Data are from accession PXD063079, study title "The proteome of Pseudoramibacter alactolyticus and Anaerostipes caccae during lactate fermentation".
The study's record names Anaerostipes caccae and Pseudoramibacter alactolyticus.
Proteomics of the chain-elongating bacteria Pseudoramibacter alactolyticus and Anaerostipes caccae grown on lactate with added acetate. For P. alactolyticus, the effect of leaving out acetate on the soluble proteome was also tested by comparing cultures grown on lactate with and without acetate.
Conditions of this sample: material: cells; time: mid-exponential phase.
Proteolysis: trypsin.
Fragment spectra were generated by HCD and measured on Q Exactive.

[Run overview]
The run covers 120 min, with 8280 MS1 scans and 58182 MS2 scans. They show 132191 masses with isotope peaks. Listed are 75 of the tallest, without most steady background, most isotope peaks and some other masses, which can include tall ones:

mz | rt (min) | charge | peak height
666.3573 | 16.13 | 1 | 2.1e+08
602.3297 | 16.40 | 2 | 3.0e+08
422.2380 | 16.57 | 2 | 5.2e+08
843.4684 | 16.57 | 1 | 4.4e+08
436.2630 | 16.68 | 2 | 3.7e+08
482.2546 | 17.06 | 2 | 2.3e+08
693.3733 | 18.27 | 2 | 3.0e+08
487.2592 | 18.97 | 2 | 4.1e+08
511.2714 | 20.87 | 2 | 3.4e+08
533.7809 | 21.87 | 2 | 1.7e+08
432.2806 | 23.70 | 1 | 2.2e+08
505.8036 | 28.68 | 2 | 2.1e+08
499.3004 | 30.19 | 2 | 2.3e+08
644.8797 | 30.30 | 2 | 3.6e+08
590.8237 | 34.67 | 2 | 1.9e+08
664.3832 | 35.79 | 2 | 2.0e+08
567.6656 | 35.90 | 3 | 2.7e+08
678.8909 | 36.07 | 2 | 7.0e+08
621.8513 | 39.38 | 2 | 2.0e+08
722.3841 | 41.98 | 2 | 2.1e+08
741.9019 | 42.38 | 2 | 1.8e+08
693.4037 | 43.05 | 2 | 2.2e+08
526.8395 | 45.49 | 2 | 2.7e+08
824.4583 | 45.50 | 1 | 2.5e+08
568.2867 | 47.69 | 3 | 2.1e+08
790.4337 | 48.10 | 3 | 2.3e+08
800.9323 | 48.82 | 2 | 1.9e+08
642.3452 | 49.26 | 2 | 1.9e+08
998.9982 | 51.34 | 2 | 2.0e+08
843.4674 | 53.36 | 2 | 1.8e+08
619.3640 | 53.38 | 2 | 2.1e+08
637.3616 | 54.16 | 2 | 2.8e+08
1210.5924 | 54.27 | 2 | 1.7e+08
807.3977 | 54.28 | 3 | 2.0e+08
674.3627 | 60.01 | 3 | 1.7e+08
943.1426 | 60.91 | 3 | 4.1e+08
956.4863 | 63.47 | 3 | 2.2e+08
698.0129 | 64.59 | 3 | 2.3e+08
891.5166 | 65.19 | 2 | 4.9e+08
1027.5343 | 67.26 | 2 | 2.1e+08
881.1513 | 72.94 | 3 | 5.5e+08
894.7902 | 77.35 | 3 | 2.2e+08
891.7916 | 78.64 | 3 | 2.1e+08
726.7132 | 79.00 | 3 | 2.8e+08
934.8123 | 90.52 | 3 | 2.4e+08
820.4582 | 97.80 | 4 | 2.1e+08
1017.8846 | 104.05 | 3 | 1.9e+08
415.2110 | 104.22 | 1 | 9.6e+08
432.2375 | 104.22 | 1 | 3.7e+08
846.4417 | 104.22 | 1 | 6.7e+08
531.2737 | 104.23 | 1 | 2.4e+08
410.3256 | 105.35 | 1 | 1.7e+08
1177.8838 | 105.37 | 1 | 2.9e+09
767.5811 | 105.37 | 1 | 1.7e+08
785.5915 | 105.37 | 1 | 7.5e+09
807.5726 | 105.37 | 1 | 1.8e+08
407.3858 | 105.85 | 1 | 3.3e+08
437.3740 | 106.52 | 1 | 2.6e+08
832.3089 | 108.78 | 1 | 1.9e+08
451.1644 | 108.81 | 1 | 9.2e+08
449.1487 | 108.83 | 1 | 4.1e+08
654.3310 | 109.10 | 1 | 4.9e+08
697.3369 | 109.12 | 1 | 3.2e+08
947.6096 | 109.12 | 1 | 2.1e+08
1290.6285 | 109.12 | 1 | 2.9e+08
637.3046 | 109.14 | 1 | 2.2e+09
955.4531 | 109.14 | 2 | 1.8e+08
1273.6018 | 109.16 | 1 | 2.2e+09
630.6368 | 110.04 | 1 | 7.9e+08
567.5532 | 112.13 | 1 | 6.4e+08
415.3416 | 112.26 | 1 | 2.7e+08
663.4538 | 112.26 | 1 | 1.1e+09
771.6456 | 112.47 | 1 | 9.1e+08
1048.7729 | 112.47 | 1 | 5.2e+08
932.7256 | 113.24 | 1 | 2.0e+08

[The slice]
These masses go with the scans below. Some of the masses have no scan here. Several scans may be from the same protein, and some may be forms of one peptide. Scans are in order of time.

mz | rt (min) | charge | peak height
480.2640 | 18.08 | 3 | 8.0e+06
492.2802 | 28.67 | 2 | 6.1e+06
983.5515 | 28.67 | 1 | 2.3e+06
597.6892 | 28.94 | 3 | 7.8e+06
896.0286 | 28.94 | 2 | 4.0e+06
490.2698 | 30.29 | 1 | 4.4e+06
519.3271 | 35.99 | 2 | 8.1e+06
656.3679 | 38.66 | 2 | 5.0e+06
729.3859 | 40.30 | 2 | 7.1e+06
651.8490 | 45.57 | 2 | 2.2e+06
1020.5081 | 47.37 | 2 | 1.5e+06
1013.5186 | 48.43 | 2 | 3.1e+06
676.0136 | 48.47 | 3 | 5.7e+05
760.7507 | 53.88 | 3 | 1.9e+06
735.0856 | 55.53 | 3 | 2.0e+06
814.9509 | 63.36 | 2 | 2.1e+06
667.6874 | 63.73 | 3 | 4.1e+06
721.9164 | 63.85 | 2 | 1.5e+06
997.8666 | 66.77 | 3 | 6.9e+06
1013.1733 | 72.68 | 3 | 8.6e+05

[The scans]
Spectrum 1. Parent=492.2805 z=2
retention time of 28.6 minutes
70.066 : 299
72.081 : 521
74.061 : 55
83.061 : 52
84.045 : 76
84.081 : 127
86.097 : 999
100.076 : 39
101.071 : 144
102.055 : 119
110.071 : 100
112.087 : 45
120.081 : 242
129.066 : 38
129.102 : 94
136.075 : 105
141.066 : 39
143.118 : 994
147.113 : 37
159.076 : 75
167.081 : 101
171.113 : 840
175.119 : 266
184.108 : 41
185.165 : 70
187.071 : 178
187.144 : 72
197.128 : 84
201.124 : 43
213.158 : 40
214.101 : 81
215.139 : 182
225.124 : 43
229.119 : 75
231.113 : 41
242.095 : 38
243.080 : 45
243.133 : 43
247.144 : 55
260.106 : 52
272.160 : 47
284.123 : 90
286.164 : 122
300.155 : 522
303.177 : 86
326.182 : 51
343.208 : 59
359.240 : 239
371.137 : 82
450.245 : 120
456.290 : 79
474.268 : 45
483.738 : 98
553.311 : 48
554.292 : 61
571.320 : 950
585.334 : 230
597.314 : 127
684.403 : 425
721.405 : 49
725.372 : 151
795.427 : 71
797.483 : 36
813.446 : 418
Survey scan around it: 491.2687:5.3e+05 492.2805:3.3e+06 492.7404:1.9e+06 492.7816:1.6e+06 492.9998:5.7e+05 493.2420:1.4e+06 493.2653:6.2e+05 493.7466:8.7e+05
What it could be:
1. AVEIPDAIR	90%
Ion assignments:
immonium P	70.066
immonium V	72.081
immonium E-H2O	84.045
immonium L/I	86.097
immonium E	102.055
immonium R-NH3	112.087
a_2	143.118
DA-CO internal	159.076
b_2	171.113
y_1	175.119
DA internal	187.071
VE-CO internal	201.124
EI-CO internal	215.139
EI-H2O internal	225.124
VE internal	229.119
EI internal	243.133
a_3	272.160
PDA internal	284.123
y_5²⁺	286.164
b_3	300.155
y_3	359.240
y_4	474.268
y_5-H2O	553.311
y_5-NH3	554.292
y_5	571.320
y_6	684.403
y_7	813.446

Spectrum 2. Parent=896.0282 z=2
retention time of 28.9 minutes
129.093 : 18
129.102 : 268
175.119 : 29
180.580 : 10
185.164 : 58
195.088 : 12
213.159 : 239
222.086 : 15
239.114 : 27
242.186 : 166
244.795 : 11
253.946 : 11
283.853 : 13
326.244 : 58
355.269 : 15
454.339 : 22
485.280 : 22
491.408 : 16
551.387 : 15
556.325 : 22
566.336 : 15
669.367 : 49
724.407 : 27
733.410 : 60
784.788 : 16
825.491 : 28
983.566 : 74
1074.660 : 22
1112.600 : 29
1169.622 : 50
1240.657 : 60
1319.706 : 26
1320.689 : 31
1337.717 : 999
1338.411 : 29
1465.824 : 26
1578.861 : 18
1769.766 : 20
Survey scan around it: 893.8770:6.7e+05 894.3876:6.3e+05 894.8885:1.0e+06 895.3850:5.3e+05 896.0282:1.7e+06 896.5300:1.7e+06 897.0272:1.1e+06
What it could be:
1. VLLKPAGEGTGVIAGGPVR	99%
Ion assignments:
y_1	175.119
a_2	185.164
b_2	213.159
LK internal	242.186
b_3	326.244
LLK internal	355.269
b_4	454.339
y_5	485.280
b_5	551.387
y_6	556.325
y_15²⁺	669.367
y_16-H2O²⁺	724.407
y_16²⁺	733.410
y_9	825.491
y_11	983.566
y_12	1112.600
y_13	1169.622
y_14	1240.657
y_15-H2O	1319.706
y_15-NH3	1320.689
y_15	1337.717
y_16	1465.824

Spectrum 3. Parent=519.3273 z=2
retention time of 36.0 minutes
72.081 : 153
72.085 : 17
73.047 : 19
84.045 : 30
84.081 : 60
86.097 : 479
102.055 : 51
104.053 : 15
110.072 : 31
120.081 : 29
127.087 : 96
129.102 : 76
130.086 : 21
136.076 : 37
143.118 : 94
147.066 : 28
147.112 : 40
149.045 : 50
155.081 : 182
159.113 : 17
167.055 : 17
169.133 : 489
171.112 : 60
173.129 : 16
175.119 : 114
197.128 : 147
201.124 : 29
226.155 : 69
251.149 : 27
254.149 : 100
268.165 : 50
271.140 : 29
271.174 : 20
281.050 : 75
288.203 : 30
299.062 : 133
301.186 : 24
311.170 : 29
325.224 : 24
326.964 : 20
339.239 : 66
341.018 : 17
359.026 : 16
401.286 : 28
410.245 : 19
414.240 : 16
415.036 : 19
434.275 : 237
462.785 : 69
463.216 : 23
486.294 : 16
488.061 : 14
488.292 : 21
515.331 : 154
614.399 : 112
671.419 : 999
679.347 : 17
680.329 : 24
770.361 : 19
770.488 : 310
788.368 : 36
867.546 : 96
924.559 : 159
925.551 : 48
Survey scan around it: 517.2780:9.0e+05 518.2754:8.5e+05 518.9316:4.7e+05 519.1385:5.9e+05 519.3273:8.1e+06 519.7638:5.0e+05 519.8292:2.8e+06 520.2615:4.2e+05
What it could be:
1. LGPVGVNLIR	99%
Ion assignments:
immonium V	72.081
immonium L/I	86.097
GP-CO internal	127.087
a_2	143.118
GP internal	155.081
PV-CO internal	169.133
b_2	171.112
y_1	175.119
PV internal	197.128
GPV internal	254.149
b_3	268.165
GVN internal	271.140
y_2-NH3	271.174
y_2	288.203
GPVG internal	311.170
y_3	401.286
y_8²⁺	434.275
y_9²⁺	462.785
y_4	515.331
y_5	614.399
y_6	671.419
y_7	770.488
y_8	867.546
y_9	924.559

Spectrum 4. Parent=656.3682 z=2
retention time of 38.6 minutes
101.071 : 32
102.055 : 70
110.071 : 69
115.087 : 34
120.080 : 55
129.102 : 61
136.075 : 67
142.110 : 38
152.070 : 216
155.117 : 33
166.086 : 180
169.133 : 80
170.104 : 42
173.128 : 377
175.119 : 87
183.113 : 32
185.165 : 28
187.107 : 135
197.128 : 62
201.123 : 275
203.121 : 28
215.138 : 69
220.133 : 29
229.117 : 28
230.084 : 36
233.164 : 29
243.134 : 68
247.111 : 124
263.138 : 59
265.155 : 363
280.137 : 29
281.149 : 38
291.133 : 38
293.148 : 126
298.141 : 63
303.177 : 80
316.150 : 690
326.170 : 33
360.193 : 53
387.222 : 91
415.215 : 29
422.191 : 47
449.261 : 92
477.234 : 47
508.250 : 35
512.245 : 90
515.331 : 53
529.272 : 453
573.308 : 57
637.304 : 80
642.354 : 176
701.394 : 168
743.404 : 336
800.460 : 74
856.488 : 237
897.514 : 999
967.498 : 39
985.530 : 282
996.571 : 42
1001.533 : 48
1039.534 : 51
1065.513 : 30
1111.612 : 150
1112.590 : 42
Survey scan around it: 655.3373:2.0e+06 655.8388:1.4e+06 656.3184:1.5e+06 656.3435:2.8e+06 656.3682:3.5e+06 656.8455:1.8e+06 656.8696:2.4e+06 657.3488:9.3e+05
What it could be:
1. SIDVPVGEAVLGR	99%
Ion assignments:
immonium E	102.055
VP-CO internal	169.133
a_2	173.128
y_1	175.119
b_2-H2O	183.113
VP internal	197.128
b_2	201.123
ID internal	229.117
b_3-H2O	298.141
b_3	316.150
a_4	387.222
b_4	415.215
y_9²⁺	449.261
y_5	515.331
y_7	701.394
y_8	800.460
y_9	897.514
b_10	967.498
y_10	996.571
y_11	1111.612

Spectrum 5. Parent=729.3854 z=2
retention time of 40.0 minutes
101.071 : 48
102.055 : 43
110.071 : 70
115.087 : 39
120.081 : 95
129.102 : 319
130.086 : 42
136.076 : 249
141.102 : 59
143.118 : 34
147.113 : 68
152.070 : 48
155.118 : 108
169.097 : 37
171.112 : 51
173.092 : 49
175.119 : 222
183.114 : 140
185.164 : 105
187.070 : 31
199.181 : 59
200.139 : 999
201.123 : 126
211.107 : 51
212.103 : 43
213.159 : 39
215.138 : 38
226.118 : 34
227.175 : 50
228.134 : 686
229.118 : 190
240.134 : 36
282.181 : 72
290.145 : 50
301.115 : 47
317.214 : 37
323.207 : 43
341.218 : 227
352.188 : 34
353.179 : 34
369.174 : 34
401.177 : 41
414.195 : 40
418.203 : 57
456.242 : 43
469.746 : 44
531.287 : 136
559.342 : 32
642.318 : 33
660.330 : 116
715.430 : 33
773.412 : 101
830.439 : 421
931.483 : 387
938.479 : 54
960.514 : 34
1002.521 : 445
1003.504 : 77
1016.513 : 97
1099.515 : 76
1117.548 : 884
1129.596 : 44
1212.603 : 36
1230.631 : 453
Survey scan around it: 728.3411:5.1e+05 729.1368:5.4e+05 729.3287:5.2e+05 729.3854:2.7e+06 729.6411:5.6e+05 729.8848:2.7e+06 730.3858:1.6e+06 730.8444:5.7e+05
What it could be:
1. NLIDATGLELQDR	99%
Ion assignments:
immonium Q	101.071
immonium E	102.055
GL-CO internal	143.118
GL internal	171.112
AT internal	173.092
y_1	175.119
DA internal	187.070
LI-CO internal	199.181
a_2	200.139
ID-CO internal	201.123
b_2-NH3	211.107
LI internal	227.175
b_2	228.134
ID internal	229.118
y_2	290.145
b_3-H2O	323.207
b_3	341.218
y_3-NH3	401.177
y_3	418.203
b_4	456.242
y_4	531.287
y_5-H2O	642.318
y_5	660.330
y_6	773.412
y_7	830.439
y_8	931.483
y_9	1002.521
y_10	1117.548
y_11	1230.631

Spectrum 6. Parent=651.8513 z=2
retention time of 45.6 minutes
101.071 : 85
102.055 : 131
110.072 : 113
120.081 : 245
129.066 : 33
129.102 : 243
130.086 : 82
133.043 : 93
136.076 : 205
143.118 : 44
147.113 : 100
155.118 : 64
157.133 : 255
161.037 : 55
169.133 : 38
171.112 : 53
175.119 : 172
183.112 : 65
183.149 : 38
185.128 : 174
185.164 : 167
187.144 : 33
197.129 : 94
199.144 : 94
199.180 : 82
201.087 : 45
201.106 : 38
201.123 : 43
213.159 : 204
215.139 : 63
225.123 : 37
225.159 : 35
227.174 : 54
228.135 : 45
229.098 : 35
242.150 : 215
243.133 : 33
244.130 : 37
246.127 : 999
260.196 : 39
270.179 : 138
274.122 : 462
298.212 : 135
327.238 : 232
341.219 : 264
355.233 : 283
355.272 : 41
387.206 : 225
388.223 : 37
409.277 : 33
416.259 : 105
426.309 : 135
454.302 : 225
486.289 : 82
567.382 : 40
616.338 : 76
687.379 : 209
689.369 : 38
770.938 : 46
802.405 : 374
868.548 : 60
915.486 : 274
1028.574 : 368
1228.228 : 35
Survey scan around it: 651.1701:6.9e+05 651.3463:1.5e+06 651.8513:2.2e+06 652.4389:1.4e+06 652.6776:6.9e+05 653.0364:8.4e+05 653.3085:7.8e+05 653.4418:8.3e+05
What it could be:
1. C[+57.0215]ILLDAAEGLAR picked at isotope +1	99%
Ion assignments:
immonium E	102.055
a_1	133.043
y_1	175.119
GLA internal	242.150
a_2	246.127
b_2	274.122
b_3	387.206
y_4	416.259
y_6	616.338
y_7	687.379
y_8	802.405
y_9	915.486
y_10	1028.574

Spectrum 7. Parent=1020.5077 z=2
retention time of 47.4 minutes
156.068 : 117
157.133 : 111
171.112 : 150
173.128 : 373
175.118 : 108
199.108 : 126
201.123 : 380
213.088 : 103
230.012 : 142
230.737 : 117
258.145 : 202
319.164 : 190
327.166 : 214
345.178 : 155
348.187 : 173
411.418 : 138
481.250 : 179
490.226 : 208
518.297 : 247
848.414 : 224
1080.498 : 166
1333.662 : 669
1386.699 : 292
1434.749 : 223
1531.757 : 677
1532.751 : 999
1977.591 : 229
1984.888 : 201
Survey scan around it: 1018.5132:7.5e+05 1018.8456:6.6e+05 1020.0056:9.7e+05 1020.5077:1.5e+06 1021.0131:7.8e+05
What it could be:
1. TVGSYPTPDFEDIVAVNSK picked at isotope +1	90%
Ion assignments:
VA internal	171.112
a_2	173.128
PT internal	199.108
b_2	201.123
PD internal	213.088
b_3	258.145
b_4-H2O	327.166
b_4	345.178
y_3	348.187
b_5-H2O	490.226
y_5	518.297
y_12	1333.662
y_14	1531.757
y_14+i	1532.751

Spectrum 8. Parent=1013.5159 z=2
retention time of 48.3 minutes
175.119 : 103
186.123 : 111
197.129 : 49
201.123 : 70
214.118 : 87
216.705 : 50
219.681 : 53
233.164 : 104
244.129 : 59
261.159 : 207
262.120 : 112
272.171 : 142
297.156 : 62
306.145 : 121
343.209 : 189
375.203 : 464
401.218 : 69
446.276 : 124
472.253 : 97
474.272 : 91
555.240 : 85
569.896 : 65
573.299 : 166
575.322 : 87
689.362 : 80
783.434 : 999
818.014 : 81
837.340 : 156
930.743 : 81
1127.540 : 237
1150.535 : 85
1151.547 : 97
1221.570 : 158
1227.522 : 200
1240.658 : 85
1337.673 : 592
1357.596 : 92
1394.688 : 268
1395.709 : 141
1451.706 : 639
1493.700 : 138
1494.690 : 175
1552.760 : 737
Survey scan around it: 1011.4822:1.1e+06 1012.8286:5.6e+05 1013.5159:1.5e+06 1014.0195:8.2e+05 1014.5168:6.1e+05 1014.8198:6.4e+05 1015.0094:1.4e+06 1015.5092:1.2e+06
What it could be:
1. LFNVTGGPLDGGDPLTEAPR	99%
Ion assignments:
y_1	175.119
NV-CO internal	186.123
VT internal	201.123
NV internal	214.118
a_2	233.164
b_2	261.159
FN internal	262.120
y_2	272.171
y_3	343.209
b_3	375.203
a_4	446.276
y_4	472.253
b_4	474.272
PLDGGD internal	555.240
y_5	573.299
b_5	575.322
b_7	689.362
y_7	783.434
y_11	1127.540
y_13	1337.673
y_14	1394.688
y_15	1451.706
y_16	1552.760

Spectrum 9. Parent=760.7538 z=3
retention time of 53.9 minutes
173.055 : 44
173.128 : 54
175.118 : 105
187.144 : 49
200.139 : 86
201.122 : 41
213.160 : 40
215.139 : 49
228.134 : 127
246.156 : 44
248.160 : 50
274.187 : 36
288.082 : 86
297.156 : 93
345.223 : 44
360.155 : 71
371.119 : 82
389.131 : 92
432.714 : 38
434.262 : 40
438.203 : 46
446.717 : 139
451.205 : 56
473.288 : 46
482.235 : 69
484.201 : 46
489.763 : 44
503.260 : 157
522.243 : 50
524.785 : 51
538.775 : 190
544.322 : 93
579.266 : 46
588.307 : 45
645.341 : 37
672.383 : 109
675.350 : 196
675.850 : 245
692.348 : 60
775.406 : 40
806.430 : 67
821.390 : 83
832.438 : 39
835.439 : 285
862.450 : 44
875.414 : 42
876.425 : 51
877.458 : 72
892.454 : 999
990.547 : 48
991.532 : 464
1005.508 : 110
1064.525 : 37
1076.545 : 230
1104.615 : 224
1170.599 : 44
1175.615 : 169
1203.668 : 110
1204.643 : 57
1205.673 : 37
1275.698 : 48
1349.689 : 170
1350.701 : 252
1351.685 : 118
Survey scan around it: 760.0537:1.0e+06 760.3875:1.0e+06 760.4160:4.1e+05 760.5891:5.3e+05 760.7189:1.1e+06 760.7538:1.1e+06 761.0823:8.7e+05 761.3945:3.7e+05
What it could be:
1. ANHQAGIEAIAVIVGYQAQAVR picked at isotope +1	90%
Ion assignments:
y_1	175.118
VI internal	213.160
y_2	274.187
y_3	345.223
b_9-NH3²⁺	438.203
b_9²⁺	446.717
b_4	451.205
y_4	473.288
b_10²⁺	503.260
b_5	522.243
b_11²⁺	538.775
y_5	544.322
b_6	579.266
b_12²⁺	588.307
y_6	672.383
b_7	692.348
b_8	821.390
y_7	835.439
b_9-NH3	875.414
y_8	892.454
y_9	991.532
b_10	1005.508
b_11	1076.545
y_10	1104.615
b_12	1175.615
y_11	1203.668

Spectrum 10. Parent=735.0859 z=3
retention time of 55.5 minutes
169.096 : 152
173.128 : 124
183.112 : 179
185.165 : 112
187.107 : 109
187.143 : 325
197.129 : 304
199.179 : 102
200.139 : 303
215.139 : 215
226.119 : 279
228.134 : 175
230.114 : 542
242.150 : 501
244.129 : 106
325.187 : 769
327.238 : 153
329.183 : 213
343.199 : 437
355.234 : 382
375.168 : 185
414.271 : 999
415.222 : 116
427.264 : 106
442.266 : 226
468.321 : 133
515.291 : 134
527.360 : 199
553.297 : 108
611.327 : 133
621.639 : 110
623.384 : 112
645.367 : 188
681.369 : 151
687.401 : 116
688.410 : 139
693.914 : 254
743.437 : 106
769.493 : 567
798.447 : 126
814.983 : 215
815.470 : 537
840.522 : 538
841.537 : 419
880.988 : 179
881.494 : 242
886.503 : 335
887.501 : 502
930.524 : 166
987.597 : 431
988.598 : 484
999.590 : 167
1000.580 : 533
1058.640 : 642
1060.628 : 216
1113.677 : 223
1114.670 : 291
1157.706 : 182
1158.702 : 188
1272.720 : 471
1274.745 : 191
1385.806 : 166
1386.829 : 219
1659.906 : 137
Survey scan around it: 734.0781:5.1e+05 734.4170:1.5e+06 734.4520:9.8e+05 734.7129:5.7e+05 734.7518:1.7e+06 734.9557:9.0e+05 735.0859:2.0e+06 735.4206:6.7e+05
What it could be:
1. ITQVMGSVIDVAFAGGKLPAVK picked at isotope +2	99%
Ion assignments:
a_2	187.143
b_2-H2O	197.129
b_2	215.139
GSV-H2O internal	226.119
GSV internal	244.129
b_3-H2O	325.187
TQV internal	329.183
b_3	343.199
VMGS internal	375.168
y_4	414.271
SVID internal	415.222
b_4	442.266
y_5	527.360
y_8	769.493
y_17²⁺	814.983
y_9	840.522
y_10	987.597
y_10+i	988.598
y_11	1058.640
y_12	1157.706
y_12+i	1158.702
y_13	1272.720
y_14	1385.806

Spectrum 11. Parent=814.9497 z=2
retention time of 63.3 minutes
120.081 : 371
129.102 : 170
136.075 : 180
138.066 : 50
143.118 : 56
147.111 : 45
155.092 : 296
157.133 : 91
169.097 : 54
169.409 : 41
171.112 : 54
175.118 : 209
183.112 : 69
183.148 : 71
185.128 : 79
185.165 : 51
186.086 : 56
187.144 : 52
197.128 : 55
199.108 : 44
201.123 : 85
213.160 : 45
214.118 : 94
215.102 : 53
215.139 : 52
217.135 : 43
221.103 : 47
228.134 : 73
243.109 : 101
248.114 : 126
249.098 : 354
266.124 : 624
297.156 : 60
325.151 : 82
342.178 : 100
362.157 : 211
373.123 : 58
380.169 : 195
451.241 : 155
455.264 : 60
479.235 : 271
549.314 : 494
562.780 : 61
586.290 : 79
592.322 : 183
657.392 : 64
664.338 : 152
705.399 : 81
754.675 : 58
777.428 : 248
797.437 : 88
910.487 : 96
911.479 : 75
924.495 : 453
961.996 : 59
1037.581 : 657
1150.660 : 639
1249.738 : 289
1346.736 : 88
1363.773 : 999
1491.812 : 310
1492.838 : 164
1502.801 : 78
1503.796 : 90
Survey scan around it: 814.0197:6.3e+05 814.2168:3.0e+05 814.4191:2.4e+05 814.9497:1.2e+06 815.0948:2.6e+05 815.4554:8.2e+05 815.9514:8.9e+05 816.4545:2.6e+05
What it could be:
1. HQNVLLFIDNIFR	99%
Ion assignments:
immonium F	120.081
y_1	175.118
VL-CO internal	185.165
VL internal	213.160
NV internal	214.118
NI internal	228.134
QN internal	243.109
b_2-H2O	248.114
b_2-NH3	249.098
b_2	266.124
QNV internal	342.178
b_3-H2O	362.157
b_3	380.169
a_4	451.241
QNVL internal	455.264
b_4	479.235
y_4	549.314
b_5	592.322
y_5	664.338
b_6	705.399
y_6	777.428
y_7	924.495
y_8	1037.581
y_9	1150.660
y_10	1249.738
y_11-NH3	1346.736
y_11	1363.773
y_12	1491.812

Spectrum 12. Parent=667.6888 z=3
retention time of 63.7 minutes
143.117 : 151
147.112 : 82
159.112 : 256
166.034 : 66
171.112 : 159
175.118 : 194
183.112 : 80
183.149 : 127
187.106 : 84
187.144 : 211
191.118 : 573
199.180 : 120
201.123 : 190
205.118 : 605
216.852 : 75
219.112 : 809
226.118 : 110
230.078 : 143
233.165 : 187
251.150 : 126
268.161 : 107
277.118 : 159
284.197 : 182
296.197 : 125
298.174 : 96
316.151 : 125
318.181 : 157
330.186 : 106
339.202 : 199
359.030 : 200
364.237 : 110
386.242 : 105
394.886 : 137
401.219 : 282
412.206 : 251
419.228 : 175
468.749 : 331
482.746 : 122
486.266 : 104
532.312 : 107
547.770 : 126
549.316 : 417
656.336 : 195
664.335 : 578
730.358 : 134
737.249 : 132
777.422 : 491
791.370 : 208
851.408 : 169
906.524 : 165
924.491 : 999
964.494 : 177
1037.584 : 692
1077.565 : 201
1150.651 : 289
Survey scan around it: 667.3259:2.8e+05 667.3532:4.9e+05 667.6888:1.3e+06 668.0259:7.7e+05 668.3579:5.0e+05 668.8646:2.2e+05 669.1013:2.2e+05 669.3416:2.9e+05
Relative to scan 11, this peptide measures about 372.16 Da heavier. Recurring here: scan 11's y_1, y_4, y_5, y_6, y_7, y_8 and y_9. Moved by the same mass: that scan's b_4 to 851.408 (b_7 here), b_5 to 964.494 (b_8 here), b_6 to 1077.565 (b_9 here).
What it could be:
1. DEKHQNVLLFIDNIFR	90%
Ion assignments:
y_1	175.118
b_8²⁺	482.746
y_4	549.316
y_5	664.335
y_6	777.422
b_7	851.408
y_7	924.491
b_8	964.494
y_8	1037.584
b_9	1077.565
y_9	1150.651

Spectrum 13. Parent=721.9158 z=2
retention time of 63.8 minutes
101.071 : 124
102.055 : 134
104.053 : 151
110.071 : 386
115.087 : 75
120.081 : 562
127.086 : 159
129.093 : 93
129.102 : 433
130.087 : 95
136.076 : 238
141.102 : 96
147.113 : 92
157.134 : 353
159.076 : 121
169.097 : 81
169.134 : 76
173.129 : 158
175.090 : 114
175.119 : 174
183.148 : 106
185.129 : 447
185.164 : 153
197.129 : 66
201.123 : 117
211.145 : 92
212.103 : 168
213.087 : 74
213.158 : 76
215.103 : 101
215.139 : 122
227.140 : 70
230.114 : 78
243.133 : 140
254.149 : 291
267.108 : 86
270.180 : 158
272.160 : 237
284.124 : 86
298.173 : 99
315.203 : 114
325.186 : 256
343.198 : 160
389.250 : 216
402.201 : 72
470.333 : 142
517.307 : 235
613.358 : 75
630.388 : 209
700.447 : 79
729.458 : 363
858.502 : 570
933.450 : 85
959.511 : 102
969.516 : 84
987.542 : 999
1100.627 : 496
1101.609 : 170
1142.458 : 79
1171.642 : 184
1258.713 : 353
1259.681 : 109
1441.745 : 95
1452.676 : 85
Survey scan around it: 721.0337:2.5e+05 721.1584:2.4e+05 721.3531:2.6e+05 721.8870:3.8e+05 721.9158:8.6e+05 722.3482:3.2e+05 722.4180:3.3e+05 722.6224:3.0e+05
What it could be:
1. LASALEEVLQTLR	99%
Ion assignments:
immonium Q	101.071
immonium E	102.055
a_2	157.134
AS internal	159.076
y_1	175.119
b_2	185.129
VL-CO internal	185.164
TL-H2O internal	197.129
QT-H2O internal	212.103
VL internal	213.158
TL internal	215.139
QT internal	230.114
LE internal	243.133
b_3-H2O	254.149
b_3	272.160
a_4	315.203
b_4-H2O	325.186
b_4	343.198
y_3	389.250
y_4	517.307
y_5-NH3	613.358
y_5	630.388
y_6	729.458
y_7	858.502
y_8	987.542
y_9	1100.627
y_11	1258.713

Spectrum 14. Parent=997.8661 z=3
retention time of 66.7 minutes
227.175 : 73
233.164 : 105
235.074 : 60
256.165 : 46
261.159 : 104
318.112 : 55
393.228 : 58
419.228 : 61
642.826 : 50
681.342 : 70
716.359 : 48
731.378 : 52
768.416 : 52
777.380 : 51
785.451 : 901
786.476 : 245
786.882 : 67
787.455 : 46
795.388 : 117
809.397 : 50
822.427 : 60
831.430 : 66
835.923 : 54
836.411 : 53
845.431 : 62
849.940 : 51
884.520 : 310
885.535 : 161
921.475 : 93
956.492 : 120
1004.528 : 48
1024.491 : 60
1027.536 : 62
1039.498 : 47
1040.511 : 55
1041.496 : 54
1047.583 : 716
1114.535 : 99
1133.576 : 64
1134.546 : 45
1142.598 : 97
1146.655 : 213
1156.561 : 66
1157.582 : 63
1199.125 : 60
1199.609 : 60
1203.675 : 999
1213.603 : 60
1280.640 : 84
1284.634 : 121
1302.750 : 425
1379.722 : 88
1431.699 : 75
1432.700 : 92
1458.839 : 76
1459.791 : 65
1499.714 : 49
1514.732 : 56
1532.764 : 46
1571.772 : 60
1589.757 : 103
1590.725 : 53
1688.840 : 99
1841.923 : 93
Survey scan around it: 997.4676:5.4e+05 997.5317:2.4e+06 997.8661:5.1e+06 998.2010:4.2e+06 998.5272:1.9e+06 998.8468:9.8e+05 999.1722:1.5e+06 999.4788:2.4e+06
What it could be:
1. FLSQPFHVAEQFTGVVGVYVPVAETIR picked at isotope +1	99%
Ion assignments:
a_2	233.164
GVV internal	256.165
b_2	261.159
y_7²⁺	393.228
VGVY internal	419.228
b_11²⁺	642.826
b_12²⁺	716.359
y_7-NH3	768.416
y_7	785.451
b_14-NH3²⁺	786.882
b_14²⁺	795.388
b_15-H2O²⁺	835.923
b_15-NH3²⁺	836.411
y_8	884.520
b_8	956.492
b_9	1027.536
y_9	1047.583
y_10	1146.655
b_10	1156.561
y_11	1203.675
b_11	1284.634
y_12	1302.750
b_12	1431.699
b_12+i	1432.700
y_14	1458.839
b_13-H2O	1514.732
b_13	1532.764
b_14-H2O	1571.772
b_14	1589.757
b_15	1688.840

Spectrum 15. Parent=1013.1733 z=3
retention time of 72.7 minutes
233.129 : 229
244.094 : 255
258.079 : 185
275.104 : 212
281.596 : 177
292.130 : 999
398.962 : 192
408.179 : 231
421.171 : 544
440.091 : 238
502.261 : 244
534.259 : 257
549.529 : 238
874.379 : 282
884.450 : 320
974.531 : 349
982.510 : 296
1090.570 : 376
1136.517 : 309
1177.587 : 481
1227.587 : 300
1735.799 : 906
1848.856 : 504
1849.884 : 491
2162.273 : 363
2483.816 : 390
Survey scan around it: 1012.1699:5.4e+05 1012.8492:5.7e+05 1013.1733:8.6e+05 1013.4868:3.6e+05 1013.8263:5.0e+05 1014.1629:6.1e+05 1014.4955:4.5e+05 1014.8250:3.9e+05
What it could be:
1. YQELQ[+0.9840]DIIAILGMEELSDEDKLTVNR picked at isotope +1	25%
2. YQELQDIIAILGMEELSDEDKLTVN[+0.9840]R picked at isotope +1	20%
3. YQELQDIIAILGMEELSDEDKLTVNR picked at isotope +2	10%
Ion assignments (first sequence):
b_2-NH3	275.104
b_2	292.130
b_3	421.171
b_4	534.259
b_7-NH3	874.379
y_8	974.531
y_15	1735.799

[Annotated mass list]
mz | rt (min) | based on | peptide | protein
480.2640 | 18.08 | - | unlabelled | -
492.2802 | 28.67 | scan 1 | AVEIPDAIR | rpsE
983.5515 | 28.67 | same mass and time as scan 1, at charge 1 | AVEIPDAIR | rpsE
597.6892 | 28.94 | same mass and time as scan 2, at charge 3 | VLLKPAGEGTGVIAGGPVR | rpsE
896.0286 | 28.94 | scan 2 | VLLKPAGEGTGVIAGGPVR | rpsE
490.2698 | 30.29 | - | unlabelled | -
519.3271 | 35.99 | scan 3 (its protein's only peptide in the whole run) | LGPVGVNLIR | Hemerythrin HHE cation binding domain protein (E6MDN3) (rests on one peptide)
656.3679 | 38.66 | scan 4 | SIDVPVGEAVLGR | atpD
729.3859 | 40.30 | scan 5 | NLIDATGLELQDR | rpsE
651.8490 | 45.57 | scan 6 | C[+57.0215]ILLDAAEGLAR picked at isotope +1 | atpD
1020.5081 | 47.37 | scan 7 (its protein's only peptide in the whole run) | TVGSYPTPDFEDIVAVNSK picked at isotope +1 | Putative UDP-N-acetylglucosamine diphosphorylase/glucosamine-1-phosphate N-acetyltransferase (E6MGM9) (rests on one peptide)
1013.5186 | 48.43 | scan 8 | LFNVTGGPLDGGDPLTEAPR | atpD
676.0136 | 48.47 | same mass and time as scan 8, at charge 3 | LFNVTGGPLDGGDPLTEAPR | atpD
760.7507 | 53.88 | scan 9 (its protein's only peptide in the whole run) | ANHQAGIEAIAVIVGYQAQAVR picked at isotope +1 | Putative UDP-N-acetylglucosamine diphosphorylase/glucosamine-1-phosphate N-acetyltransferase (E6MGM9) (rests on one peptide)
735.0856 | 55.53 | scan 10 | ITQVMGSVIDVAFAGGKLPAVK picked at isotope +2 | atpD
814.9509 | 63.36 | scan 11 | HQNVLLFIDNIFR | atpD
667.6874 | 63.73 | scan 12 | DEKHQNVLLFIDNIFR | atpD
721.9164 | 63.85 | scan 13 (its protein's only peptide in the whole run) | LASALEEVLQTLR | Putative ATP:cob(I)alamin adenosyltransferase (E6MI94) (rests on one peptide)
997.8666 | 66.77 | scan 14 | FLSQPFHVAEQFTGVVGVYVPVAETIR picked at isotope +1 | atpD
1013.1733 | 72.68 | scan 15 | YQELQ[+0.9840]DIIAILGMEELSDEDKLTVNR picked at isotope +1 (only a guess) | atpD, if the peptide is right

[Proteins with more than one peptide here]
- Scans 1, 2 and 5: 3 peptides of Small ribosomal subunit protein uS5 (rpsE, E6MHK9). These scans cover residues 4-16, 55-63 and 96-114 of its 168 residues.
- Scans 4, 6, 8, 10, 11, 12 and 14: 7 peptides of ATP synthase subunit beta (atpD, E6MDW3). These scans cover residues 6-27, 54-65, 75-107, 233-248 and 401-427 of its 469 residues. Scan 15 may belong here too.
- Scans 7 and 9: 2 peptides of Putative UDP-N-acetylglucosamine diphosphorylase/glucosamine-1-phosphate N-acetyltransferase (HMP0721_1162, E6MGM9). These scans cover residues 42-63 and 213-231 of its 335 residues.